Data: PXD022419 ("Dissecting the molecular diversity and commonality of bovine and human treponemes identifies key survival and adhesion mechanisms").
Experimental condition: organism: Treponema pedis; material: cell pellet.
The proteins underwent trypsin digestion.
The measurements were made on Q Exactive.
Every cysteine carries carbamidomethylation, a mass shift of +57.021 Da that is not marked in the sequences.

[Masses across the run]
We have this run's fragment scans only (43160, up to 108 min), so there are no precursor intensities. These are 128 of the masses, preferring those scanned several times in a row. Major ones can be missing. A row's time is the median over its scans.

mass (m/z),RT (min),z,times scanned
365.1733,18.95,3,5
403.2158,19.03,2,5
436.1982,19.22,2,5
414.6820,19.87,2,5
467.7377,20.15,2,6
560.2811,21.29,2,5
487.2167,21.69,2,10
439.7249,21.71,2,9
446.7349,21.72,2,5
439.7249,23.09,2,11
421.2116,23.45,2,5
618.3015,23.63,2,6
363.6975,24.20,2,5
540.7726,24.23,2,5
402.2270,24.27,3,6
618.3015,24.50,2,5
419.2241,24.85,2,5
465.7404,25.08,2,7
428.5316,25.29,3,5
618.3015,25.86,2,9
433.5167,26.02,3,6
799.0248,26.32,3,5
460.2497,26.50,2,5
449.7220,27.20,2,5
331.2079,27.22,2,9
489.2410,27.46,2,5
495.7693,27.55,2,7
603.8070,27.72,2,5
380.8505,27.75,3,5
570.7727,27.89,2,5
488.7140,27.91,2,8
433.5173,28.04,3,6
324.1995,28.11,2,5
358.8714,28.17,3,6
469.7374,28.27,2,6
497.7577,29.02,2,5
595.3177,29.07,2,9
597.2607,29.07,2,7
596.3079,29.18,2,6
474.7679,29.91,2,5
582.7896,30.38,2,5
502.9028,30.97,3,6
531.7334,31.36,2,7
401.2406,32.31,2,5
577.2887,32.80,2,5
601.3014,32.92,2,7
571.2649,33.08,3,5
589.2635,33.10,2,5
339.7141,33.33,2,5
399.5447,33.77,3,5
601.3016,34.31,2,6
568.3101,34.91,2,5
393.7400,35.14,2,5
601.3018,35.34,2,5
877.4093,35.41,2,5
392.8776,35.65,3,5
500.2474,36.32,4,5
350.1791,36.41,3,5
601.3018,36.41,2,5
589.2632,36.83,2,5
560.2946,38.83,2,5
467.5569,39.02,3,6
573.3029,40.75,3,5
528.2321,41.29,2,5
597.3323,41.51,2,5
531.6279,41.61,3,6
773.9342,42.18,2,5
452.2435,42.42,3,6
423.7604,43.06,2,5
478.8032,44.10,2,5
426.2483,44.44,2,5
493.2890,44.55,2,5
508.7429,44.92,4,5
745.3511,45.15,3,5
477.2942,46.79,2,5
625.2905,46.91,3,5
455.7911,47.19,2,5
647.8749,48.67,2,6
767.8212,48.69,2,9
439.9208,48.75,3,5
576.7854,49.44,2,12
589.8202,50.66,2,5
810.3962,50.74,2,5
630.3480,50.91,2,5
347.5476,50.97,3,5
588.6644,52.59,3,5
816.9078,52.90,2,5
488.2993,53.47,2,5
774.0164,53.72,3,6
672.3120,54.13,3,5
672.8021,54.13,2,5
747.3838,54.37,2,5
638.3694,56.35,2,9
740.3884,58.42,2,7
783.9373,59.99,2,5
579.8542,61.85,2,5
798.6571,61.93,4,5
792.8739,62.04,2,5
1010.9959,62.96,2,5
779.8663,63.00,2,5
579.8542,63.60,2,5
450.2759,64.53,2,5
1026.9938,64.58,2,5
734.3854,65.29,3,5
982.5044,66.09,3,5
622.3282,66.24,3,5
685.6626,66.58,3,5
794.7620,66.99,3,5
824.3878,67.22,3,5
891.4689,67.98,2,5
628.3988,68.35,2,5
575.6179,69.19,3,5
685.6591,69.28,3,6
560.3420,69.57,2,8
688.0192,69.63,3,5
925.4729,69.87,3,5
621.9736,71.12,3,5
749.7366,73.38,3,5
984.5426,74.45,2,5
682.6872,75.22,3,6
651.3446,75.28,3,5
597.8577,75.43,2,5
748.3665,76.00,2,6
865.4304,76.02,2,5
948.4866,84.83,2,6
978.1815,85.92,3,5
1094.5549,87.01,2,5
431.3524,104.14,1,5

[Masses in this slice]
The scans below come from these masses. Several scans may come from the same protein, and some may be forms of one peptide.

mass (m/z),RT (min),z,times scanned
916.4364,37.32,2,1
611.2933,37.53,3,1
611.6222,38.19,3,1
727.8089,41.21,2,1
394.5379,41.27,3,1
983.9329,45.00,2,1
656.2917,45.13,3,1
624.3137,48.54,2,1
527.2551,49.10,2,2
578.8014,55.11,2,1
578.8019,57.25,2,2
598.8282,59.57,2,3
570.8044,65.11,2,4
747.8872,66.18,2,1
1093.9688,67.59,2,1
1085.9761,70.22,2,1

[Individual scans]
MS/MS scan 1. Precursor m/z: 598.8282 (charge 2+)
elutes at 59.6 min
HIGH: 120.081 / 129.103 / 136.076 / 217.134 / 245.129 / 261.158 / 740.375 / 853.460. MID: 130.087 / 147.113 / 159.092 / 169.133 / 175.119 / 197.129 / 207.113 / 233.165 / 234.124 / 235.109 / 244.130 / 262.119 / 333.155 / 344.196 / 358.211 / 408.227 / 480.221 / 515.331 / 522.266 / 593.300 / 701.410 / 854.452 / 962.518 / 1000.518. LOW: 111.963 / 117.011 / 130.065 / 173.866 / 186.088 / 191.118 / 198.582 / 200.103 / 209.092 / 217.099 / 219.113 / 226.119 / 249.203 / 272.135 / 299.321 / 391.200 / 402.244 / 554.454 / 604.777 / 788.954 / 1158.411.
Peak annotations:
* 147.113 = y1
* 261.158 = y2
* 408.227 = y3
* 522.266 = y4
* 593.300 = y5
* 740.375 = y6
* 853.460 = y7
* 1000.518 = y8
* 197.129 = b2
* 344.196 = b3
* 129.103 = y1-18
* 130.087 = y1-17
* 244.130 = y2-17
* 391.200 = y3-17
* 169.133 = a2
* 186.088 = internal AN
* 191.118 = internal FA-28
* 217.134 = internal PF-28
* 219.113 = internal FA
* 234.124 = internal NF-28
* 245.129 = internal PF
* 262.119 = internal NF
* 333.155 = internal FAN
* 358.211 = internal PFI
* 120.081 = imm. F
Peptide: VPFIFANFNK, 0.99

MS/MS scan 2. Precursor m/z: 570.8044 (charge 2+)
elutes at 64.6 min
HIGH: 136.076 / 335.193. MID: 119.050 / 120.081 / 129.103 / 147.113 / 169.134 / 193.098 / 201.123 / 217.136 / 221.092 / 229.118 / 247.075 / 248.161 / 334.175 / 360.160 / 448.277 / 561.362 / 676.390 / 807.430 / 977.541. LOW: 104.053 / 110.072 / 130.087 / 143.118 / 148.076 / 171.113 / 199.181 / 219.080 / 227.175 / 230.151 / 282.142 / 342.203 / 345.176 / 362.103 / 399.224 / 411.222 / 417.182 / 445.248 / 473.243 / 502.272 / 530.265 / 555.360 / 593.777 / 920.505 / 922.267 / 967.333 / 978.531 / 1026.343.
Peak annotations:
* 147.113 = y1
* 248.161 = y2
* 335.193 = y3
* 448.277 = y4
* 561.362 = y5
* 676.390 = y6
* 807.430 = y7
* 977.541 = y9
* 221.092 = b2
* 334.175 = b3
* 129.103 = y1-18
* 130.087 = y1-17
* 230.151 = y2-18
* 193.098 = a2
* 143.118 = internal GL-28
* 171.113 = internal GL
* 199.181 = internal LL-28
* 201.123 = internal LS
* 219.080 = internal MD-28
* 227.175 = internal LL
* 229.118 = internal DL
* 247.075 = internal MD
* 342.203 = internal DLL
* 360.160 = internal LMD
* 417.182 = internal GLMD
* 473.243 = internal LMDL
* 104.053 = imm. M
* 136.076 = imm. Y
Peptide: YGLMDLLSTK, 0.99

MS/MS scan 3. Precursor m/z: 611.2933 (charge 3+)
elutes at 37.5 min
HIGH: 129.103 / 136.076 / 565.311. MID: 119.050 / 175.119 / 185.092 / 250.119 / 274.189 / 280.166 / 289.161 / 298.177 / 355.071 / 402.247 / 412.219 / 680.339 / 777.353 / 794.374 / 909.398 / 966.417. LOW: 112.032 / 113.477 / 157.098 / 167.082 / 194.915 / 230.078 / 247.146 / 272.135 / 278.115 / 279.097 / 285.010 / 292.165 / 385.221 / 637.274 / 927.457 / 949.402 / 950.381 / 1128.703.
Peak annotations:
* 175.119 = y1
* 289.161 = y2
* 402.247 = y3
* 565.311 = y4
* 680.339 = y5
* 794.374 = y6
* 909.398 = y7
* 966.417 = y8
* 292.165 = b2
* 272.135 = y2-17
* 385.221 = y3-17
* 777.353 = y6-17
* 949.402 = y8-17
* 157.098 = internal PS-28
* 167.082 = internal PS-18
* 185.092 = internal PS
* 230.078 = internal DN
* 250.119 = internal NY-28
* 278.115 = internal NY
* 279.097 = internal DY
* 280.166 = internal PSI-18
* 298.177 = internal PSI
* 412.219 = internal PSIN
* 136.076 = imm. Y
Peptide: YKPSINYGDNDYLNR, 0.98

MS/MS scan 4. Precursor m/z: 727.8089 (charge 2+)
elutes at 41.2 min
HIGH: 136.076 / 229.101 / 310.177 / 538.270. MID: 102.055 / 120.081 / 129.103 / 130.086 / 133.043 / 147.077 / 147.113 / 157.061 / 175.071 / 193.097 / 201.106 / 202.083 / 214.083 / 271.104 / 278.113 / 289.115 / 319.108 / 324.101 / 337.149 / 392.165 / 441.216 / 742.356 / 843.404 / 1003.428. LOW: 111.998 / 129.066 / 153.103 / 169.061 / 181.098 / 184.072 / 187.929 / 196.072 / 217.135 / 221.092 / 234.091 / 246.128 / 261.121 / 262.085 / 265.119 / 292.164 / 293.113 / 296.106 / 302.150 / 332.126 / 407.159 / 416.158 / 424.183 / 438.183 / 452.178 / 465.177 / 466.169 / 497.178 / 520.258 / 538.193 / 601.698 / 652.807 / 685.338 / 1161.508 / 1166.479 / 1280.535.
Peak annotations:
* 147.113 = y1
* 310.177 = y2
* 441.216 = y3
* 538.270 = y4
* 685.338 = y5
* 742.356 = y6
* 843.404 = y7
* 1003.428 = y8
* 1280.535 = y11
* 175.071 = b2
* 289.115 = b4
* 452.178 = b5
* 129.103 = y1-18
* 130.086 = y1-17
* 292.164 = y2-18
* 424.183 = y3-17
* 520.258 = y4-18
* 157.061 = b2-18
* 214.083 = b3-18
* 271.104 = b4-18
* 147.077 = a2
* 261.121 = a4
* 184.072 = internal SGG-18
* 193.097 = internal GY-28
* 201.106 = internal PM-28
* 202.083 = internal SGG
* 221.092 = internal GY
* 229.101 = internal PM
* 234.091 = internal CT-28
* 262.085 = internal CT
* 278.113 = internal GGY
* 296.106 = internal YC-28
* 302.150 = internal GFP
* 319.108 = internal CTG
* 324.101 = internal YC
* 392.165 = internal PMY
* 120.081 = imm. F
* 133.043 = imm. C(cam)
* 136.076 = imm. Y
Peptide: SSGGYCTGFPMYK, 0.99

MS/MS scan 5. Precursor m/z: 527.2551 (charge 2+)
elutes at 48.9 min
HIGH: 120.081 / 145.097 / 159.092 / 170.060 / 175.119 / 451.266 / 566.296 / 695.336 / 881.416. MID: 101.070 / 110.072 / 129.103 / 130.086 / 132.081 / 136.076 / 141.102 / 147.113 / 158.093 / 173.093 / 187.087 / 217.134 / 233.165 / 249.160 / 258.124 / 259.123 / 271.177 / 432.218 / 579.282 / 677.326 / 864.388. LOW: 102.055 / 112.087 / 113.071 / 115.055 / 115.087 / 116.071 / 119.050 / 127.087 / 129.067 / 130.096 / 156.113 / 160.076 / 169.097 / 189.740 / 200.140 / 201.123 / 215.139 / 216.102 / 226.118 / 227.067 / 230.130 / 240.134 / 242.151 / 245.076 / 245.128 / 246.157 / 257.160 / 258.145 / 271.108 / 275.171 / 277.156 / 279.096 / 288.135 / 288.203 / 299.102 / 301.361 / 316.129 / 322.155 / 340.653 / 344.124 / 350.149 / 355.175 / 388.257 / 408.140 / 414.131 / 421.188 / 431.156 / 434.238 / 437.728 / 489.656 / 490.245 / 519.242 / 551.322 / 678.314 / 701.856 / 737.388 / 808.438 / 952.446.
Peak annotations:
* 175.119 = y1
* 288.203 = y2
* 451.266 = y3
* 566.296 = y4
* 695.336 = y5
* 881.416 = y6
* 952.446 = y7
* 173.093 = b2
* 158.093 = y1-17
* 271.177 = y2-17
* 434.238 = y3-17
* 677.326 = y5-18
* 678.314 = y5-17
* 864.388 = y6-17
* 145.097 = a2
* 227.067 = internal ED-18
* 230.130 = internal AW-28
* 245.076 = internal ED
* 249.160 = internal YL-28
* 258.124 = internal AW
* 277.156 = internal YL
* 279.096 = internal DY
* 288.135 = internal WE-28
* 316.129 = internal WE
* 408.140 = internal EDY
* 431.156 = internal WED
* 102.055 = imm. E
* 112.087 = imm. R-17
* 136.076 = imm. Y
* 159.092 = imm. W
Peptide: TAWEDYLR, 0.99

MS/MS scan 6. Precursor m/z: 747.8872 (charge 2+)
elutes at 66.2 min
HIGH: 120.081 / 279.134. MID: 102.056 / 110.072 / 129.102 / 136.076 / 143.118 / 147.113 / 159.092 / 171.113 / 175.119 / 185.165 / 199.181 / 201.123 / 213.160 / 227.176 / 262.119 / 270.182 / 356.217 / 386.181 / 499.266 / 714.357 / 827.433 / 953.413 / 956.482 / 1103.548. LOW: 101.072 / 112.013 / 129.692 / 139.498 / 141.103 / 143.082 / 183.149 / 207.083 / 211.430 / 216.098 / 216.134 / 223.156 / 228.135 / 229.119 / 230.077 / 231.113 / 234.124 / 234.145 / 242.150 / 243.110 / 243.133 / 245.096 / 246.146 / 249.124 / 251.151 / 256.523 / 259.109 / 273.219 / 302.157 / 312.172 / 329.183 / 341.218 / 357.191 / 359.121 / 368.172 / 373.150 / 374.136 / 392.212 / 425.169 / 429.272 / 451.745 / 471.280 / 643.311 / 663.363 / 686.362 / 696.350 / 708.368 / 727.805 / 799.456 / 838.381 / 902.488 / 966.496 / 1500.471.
Peak annotations:
* 279.134 = y2
* 392.212 = y3
* 249.124 = b2
* 386.181 = b3
* 499.266 = b4
* 643.311 = b6
* 714.357 = b7
* 827.433 = b8
* 956.482 = b9
* 1103.548 = b10
* 231.113 = b2-18
* 368.172 = b3-18
* 696.350 = b7-18
* 686.362 = a7
* 201.123 = internal LS
* 216.098 = internal SGA
* 223.156 = internal HL-28
* 242.150 = internal GAL
* 243.133 = internal LE
* 251.151 = internal HL
* 329.183 = internal LSGA
* 102.056 = imm. E
* 110.072 = imm. H
* 120.081 = imm. F
* 136.076 = imm. Y
Peptide: FTHLSGALEFLPY, 0.99

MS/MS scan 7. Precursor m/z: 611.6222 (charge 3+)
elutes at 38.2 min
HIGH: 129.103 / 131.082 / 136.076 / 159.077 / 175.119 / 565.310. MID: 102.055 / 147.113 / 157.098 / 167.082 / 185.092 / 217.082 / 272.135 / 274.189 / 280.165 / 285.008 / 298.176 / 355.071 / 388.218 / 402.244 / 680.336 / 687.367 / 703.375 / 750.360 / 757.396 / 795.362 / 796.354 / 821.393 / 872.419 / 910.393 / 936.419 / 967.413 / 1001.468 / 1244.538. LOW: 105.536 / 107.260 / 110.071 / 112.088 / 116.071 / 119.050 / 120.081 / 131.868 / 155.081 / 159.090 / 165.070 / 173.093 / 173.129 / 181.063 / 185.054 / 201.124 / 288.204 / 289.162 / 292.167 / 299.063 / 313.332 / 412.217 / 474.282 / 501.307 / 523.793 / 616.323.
Compared with scan 3, the neutral mass is about 0.99 Da heavier. Recurring here: scan 3's b2, y1, y2, y3, y4 and y5. Shifted by that mass: scan 3's y6 to 795.362, y7 to 910.393, y8 to 967.413.
Peak annotations:
* 175.119 = y1
* 289.162 = y2
* 402.244 = y3
* 565.310 = y4
* 680.336 = y5
* 795.362 = y6
* 910.393 = y7
* 967.413 = y8
* 1244.538 = y10
* 292.167 = b2
* 703.375 = b6
* 272.135 = y2-17
* 280.165 = internal PSI-18
* 298.176 = internal PSI
* 412.217 = internal PSIN
* 112.088 = imm. R-17
* 136.076 = imm. Y
Peptide: YKPSINYGDN[Deamidated]DYLNR, 0.99

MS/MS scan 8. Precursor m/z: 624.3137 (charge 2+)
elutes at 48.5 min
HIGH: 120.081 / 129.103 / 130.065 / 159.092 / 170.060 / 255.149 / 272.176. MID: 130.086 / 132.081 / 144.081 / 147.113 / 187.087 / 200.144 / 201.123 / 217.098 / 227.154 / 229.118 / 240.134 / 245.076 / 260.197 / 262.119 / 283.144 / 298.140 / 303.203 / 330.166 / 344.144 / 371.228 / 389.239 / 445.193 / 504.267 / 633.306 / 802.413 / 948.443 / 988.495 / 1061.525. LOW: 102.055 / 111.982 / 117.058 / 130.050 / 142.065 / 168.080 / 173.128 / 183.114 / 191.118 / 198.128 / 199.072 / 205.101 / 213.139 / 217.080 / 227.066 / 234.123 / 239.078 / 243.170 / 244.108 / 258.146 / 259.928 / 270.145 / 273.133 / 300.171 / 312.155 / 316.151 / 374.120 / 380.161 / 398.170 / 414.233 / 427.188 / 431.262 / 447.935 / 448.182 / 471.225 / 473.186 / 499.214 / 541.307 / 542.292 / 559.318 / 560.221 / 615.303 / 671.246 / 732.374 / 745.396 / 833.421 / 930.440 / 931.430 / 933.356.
Peak annotations:
* 260.197 = y2
* 389.239 = y3
* 504.267 = y4
* 633.306 = y5
* 833.421 = y7
* 948.443 = y8
* 1061.525 = y9
* 300.171 = b2
* 615.303 = b5
* 243.170 = y2-17
* 371.228 = y3-18
* 930.440 = y8-18
* 931.430 = y8-17
* 272.176 = a2
* 298.140 = internal LDS-18
* 312.155 = internal SIE-18
* 316.151 = internal LDS
* 330.166 = internal SIE
* 374.120 = internal EDE
* 445.193 = internal DSIE
* 102.055 = imm. E
* 159.092 = imm. W
Peptide: WLDSIEDEKL, 0.99
Apparently also in the isolation window: FNWGWQQGVK [z=2] - y1 147.113, b2 262.119, y3 303.203, y4 431.262, y5 559.318, y6 745.396, y7 802.413, y8 988.495

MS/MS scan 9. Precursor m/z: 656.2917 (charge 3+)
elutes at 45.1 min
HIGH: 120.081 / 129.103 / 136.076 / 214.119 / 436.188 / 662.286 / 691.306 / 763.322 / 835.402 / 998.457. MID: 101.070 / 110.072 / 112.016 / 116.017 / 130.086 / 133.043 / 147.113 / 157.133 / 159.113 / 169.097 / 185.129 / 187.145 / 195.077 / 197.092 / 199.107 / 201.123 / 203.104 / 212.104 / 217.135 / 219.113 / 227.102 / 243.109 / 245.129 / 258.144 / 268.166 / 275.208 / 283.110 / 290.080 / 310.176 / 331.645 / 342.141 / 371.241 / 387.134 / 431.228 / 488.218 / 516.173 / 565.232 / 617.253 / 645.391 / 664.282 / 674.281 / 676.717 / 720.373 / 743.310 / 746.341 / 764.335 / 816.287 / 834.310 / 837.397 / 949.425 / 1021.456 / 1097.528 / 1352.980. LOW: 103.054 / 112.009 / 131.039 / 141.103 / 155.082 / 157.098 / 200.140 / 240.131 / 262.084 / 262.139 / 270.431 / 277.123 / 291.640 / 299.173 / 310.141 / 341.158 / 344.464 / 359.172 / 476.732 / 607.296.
Peak annotations:
* 147.113 = y1
* 436.188 = y3
* 565.232 = y4
* 662.286 = y5
* 331.645 = y5(2+)
* 763.322 = y6
* 949.425 = y8
* 212.104 = b2
* 359.172 = b3
* 488.218 = b4
* 617.253 = b5
* 674.281 = b6
* 834.310 = b7
* 129.103 = y1-18
* 130.086 = y1-17
* 258.144 = y2-18
* 195.077 = b2-17
* 341.158 = b3-18
* 342.141 = b3-17
* 816.287 = b7-18
* 387.134 = internal PEC
* 516.173 = internal PECE
* 120.081 = imm. F
* 133.043 = imm. C(cam)
Peptide: NPFEEGCIASVTPECEK, 0.99

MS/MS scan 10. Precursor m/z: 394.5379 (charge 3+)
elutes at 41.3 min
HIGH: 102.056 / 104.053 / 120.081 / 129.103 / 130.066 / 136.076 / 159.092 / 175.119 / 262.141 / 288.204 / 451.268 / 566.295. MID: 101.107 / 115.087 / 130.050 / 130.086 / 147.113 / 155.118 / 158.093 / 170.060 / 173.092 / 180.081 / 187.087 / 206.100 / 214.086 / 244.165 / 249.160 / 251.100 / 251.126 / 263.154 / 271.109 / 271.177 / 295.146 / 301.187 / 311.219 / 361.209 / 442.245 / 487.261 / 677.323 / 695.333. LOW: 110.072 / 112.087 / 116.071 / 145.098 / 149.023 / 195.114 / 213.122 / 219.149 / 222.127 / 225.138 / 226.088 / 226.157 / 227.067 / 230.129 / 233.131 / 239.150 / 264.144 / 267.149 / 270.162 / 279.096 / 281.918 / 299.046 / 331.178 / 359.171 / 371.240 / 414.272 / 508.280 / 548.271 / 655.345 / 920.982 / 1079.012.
Relative to scan 5, this peptide measures about 128.10 Da heavier. Shared peaks include scan 5's y1, y2, y3, y4 and y5. Moved by the same mass: that scan's b2 to 301.187 (b3 here).
Peak annotations:
* 175.119 = y1
* 288.204 = y2
* 451.268 = y3
* 566.295 = y4
* 695.333 = y5
* 301.187 = b3
* 158.093 = y1-17
* 271.177 = y2-17
* 677.323 = y5-18
* 213.122 = b2-17
* 101.107 = a1
* 145.098 = internal TA-28
* 173.092 = internal TA
* 279.096 = internal DY
* 359.171 = internal TAW
* 102.056 = imm. E
* 112.087 = imm. R-17
* 136.076 = imm. Y
* 159.092 = imm. W
Peptide: KTAWEDYLR, 0.99

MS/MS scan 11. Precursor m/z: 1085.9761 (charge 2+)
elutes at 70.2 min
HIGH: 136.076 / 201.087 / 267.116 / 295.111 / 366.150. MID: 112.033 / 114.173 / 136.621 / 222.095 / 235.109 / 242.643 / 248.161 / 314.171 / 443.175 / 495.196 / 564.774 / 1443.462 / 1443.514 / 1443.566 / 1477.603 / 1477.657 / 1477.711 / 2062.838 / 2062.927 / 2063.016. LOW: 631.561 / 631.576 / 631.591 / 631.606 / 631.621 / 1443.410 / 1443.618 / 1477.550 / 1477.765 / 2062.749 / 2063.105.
Peak annotations:
* 248.161 = y2
* 295.111 = b2
* 366.150 = b3
* 495.196 = b4
* 267.116 = a2
* 201.087 = internal AE
* 235.109 = internal YA
* 314.171 = internal AEL
* 443.175 = internal PETD
* 136.076 = imm. Y
Peptide: MYAELSPETDEFFTMMTK, 0.60

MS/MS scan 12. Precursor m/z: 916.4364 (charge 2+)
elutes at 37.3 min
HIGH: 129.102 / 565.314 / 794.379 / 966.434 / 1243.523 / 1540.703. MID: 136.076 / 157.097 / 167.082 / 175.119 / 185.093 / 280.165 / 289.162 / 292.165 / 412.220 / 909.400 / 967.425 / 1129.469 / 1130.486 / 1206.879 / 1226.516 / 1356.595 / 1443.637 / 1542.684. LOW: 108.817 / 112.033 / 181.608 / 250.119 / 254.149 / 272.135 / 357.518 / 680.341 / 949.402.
The same neutral mass as scan 3, in a different charge state and at about the same time. The peaks in common include that scan's b2, y1, y2, y4, y5, y6, y7 and y8.
Peak annotations:
* 175.119 = y1
* 289.162 = y2
* 565.314 = y4
* 680.341 = y5
* 794.379 = y6
* 909.400 = y7
* 966.434 = y8
* 1129.469 = y9
* 1243.523 = y10
* 1356.595 = y11
* 1443.637 = y12
* 1540.703 = y13
* 292.165 = b2
* 272.135 = y2-17
* 949.402 = y8-17
* 1226.516 = y10-17
* 157.097 = internal PS-28
* 167.082 = internal PS-18
* 185.093 = internal PS
* 412.220 = internal PSIN
* 136.076 = imm. Y
Peptide: YKPSINYGDNDYLNR, 0.98

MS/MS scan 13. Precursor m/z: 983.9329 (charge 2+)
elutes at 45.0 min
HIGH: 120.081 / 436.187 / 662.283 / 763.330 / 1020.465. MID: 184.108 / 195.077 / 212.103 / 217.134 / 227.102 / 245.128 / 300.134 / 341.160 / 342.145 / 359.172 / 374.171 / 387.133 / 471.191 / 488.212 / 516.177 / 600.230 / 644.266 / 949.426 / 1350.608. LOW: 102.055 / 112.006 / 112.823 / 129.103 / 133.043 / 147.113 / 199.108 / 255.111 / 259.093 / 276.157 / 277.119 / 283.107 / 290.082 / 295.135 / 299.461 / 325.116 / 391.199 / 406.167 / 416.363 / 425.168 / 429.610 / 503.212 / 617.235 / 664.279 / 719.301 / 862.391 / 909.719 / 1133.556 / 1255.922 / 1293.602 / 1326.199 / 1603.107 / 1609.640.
The same neutral mass as scan 9, in a different charge state and at about the same time. Recurring here: that scan's b2, b3, b4, y1, y3, y5, y6 and y8.
Peak annotations:
* 147.113 = y1
* 276.157 = y2
* 436.187 = y3
* 662.283 = y5
* 763.330 = y6
* 862.391 = y7
* 949.426 = y8
* 1020.465 = y9
* 1133.556 = y10
* 1293.602 = y11
* 1350.608 = y12
* 212.103 = b2
* 359.172 = b3
* 488.212 = b4
* 129.103 = y1-18
* 644.266 = y5-18
* 195.077 = b2-17
* 341.160 = b3-18
* 342.145 = b3-17
* 471.191 = b4-17
* 600.230 = b5-17
* 184.108 = a2
* 199.108 = internal TP
* 217.134 = internal PF-28
* 227.102 = internal PE
* 245.128 = internal PF
* 259.093 = internal EE
* 277.119 = internal FE
* 290.082 = internal EC
* 374.171 = internal PFE
* 387.133 = internal PEC
* 503.212 = internal PFEE
* 516.177 = internal PECE
* 102.055 = imm. E
* 120.081 = imm. F
* 133.043 = imm. C(cam)
Peptide: NPFEEGCIASVTPECEK, 0.99

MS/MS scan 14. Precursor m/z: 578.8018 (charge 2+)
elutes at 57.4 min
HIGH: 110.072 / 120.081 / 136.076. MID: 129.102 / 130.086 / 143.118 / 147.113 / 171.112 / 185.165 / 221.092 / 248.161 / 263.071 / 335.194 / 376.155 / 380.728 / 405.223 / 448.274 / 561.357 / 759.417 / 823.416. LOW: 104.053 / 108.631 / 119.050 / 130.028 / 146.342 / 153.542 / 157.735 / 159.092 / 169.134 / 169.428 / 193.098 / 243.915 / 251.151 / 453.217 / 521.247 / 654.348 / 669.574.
Against scan 2, the neutral mass is about 15.99 Da heavier. Shared peaks include scan 2's b2, y1, y2, y3, y4 and y5. Shifted by that mass: scan 2's y7 to 823.416.
Peak annotations:
* 147.113 = y1
* 248.161 = y2
* 335.194 = y3
* 448.274 = y4
* 561.357 = y5
* 823.416 = y7
* 221.092 = b2
* 129.102 = y1-18
* 130.086 = y1-17
* 193.098 = a2
* 143.118 = internal GL-28
* 171.112 = internal GL
* 263.071 = internal M[Oxidation]D
* 376.155 = internal LM[Oxidation]D
* 104.053 = imm. M
* 136.076 = imm. Y
Peptide: YGLM[Oxidation]DLLSTK, 0.99

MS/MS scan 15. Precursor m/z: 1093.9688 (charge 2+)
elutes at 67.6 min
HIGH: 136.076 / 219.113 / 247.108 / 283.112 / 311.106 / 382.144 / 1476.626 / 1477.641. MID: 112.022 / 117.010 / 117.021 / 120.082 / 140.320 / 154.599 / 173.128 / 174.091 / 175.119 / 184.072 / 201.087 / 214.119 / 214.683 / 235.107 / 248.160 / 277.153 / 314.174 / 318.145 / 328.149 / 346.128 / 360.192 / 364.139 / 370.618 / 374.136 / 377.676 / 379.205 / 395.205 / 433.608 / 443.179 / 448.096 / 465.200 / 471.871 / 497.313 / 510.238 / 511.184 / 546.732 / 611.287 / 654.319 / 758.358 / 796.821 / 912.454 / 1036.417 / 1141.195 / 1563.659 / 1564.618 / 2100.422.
Peak annotations:
* 248.160 = y2
* 379.205 = y3
* 510.238 = y4
* 611.287 = y5
* 758.358 = y6
* 1476.626 = y12
* 1563.659 = y13
* 311.106 = b2
* 382.144 = b3
* 511.184 = b4
* 247.108 = b2-64
* 318.145 = b3-64
* 364.139 = b3-18
* 283.112 = a2
* 201.087 = internal AE
* 235.107 = internal YA
* 328.149 = internal PET
* 443.179 = internal PETD
* 120.082 = imm. F
* 136.076 = imm. Y
* 1477.641 = y12 M+1
Peptide: M[Oxidation]YAELSPETDEFFTMMTK, 0.99

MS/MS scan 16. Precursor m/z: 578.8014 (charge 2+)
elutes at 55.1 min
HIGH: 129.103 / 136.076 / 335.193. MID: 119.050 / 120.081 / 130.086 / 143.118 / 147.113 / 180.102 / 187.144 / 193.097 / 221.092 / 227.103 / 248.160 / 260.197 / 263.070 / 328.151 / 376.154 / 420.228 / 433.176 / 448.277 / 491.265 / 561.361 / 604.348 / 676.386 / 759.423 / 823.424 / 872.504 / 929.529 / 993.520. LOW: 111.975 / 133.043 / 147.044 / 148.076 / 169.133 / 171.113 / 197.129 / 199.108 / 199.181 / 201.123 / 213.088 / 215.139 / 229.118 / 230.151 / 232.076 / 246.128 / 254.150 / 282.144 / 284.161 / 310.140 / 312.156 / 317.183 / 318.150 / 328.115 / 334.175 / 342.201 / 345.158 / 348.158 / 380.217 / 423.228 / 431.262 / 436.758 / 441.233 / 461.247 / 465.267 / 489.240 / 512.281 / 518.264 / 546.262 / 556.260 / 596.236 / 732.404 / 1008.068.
The same precursor as scan 14, but 2 min earlier. The peaks in common include that scan's b2, y1, y2, y3, y4, y5 and y7.
Peak annotations:
* 147.113 = y1
* 248.160 = y2
* 335.193 = y3
* 448.277 = y4
* 561.361 = y5
* 676.386 = y6
* 823.424 = y7
* 993.520 = y9
* 221.092 = b2
* 334.175 = b3
* 596.236 = b5
* 129.103 = y1-18
* 130.086 = y1-17
* 230.151 = y2-18
* 317.183 = y3-18
* 759.423 = y7-64
* 872.504 = y8-64
* 929.529 = y9-64
* 193.097 = a2
* 143.118 = internal GL-28
* 171.113 = internal GL
* 201.123 = internal LS
* 229.118 = internal DL
* 263.070 = internal M[Oxidation]D
* 318.150 = internal GLM[Oxidation]
* 342.201 = internal DLL
* 376.154 = internal LM[Oxidation]D
* 433.176 = internal GLM[Oxidation]D
* 489.240 = internal LM[Oxidation]DL
* 136.076 = imm. Y
Peptide: YGLM[Oxidation]DLLSTK, 0.99

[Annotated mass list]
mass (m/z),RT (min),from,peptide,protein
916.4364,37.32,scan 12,YKPSINYGDNDYLNR,Oligoendopeptidase F (S5ZYI4)
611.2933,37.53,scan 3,YKPSINYGDNDYLNR,Oligoendopeptidase F (S5ZYI4)
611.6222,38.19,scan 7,YKPSINYGDN[Deamidated]DYLNR,Oligoendopeptidase F (S5ZYI4)
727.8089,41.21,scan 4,SSGGYCTGFPMYK,Oligoendopeptidase F (S5ZYI4)
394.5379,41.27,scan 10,KTAWEDYLR,Oligoendopeptidase F (S5ZYI4)
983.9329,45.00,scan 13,NPFEEGCIASVTPECEK,Oligoendopeptidase F (S5ZYI4)
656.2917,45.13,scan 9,NPFEEGCIASVTPECEK,Oligoendopeptidase F (S5ZYI4)
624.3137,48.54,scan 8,WLDSIEDEKL,Oligoendopeptidase F (S5ZYI4)
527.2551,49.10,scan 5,TAWEDYLR,Oligoendopeptidase F (S5ZYI4)
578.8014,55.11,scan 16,YGLM[Oxidation]DLLSTK,Oligoendopeptidase F (S5ZYI4)
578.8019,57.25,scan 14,YGLM[Oxidation]DLLSTK,Oligoendopeptidase F (S5ZYI4)
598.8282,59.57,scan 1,VPFIFANFNK,Oligoendopeptidase F (S5ZYI4)
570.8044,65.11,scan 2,YGLMDLLSTK,Oligoendopeptidase F (S5ZYI4)
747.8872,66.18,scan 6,FTHLSGALEFLPY,Oligoendopeptidase F (S5ZYI4)
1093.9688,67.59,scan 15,M[Oxidation]YAELSPETDEFFTMMTK,Oligoendopeptidase F (S5ZYI4)
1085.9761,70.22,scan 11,MYAELSPETDEFFTMMTK (uncertain),"Oligoendopeptidase F (S5ZYI4), if the peptide is right"

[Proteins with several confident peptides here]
- Scans 1, 2, 3, 4, 5, 6, 7, 8, 9, 10, 12, 13, 14, 15 and 16: 10 peptides of Oligoendopeptidase F (TPE_0617, S5ZYI4, Treponema pedis). These scans cover residues 306-333, 336-358, 423-435, 468-482, 521-529 and 550-576 of its 576 residues. Scan 11 may belong here too.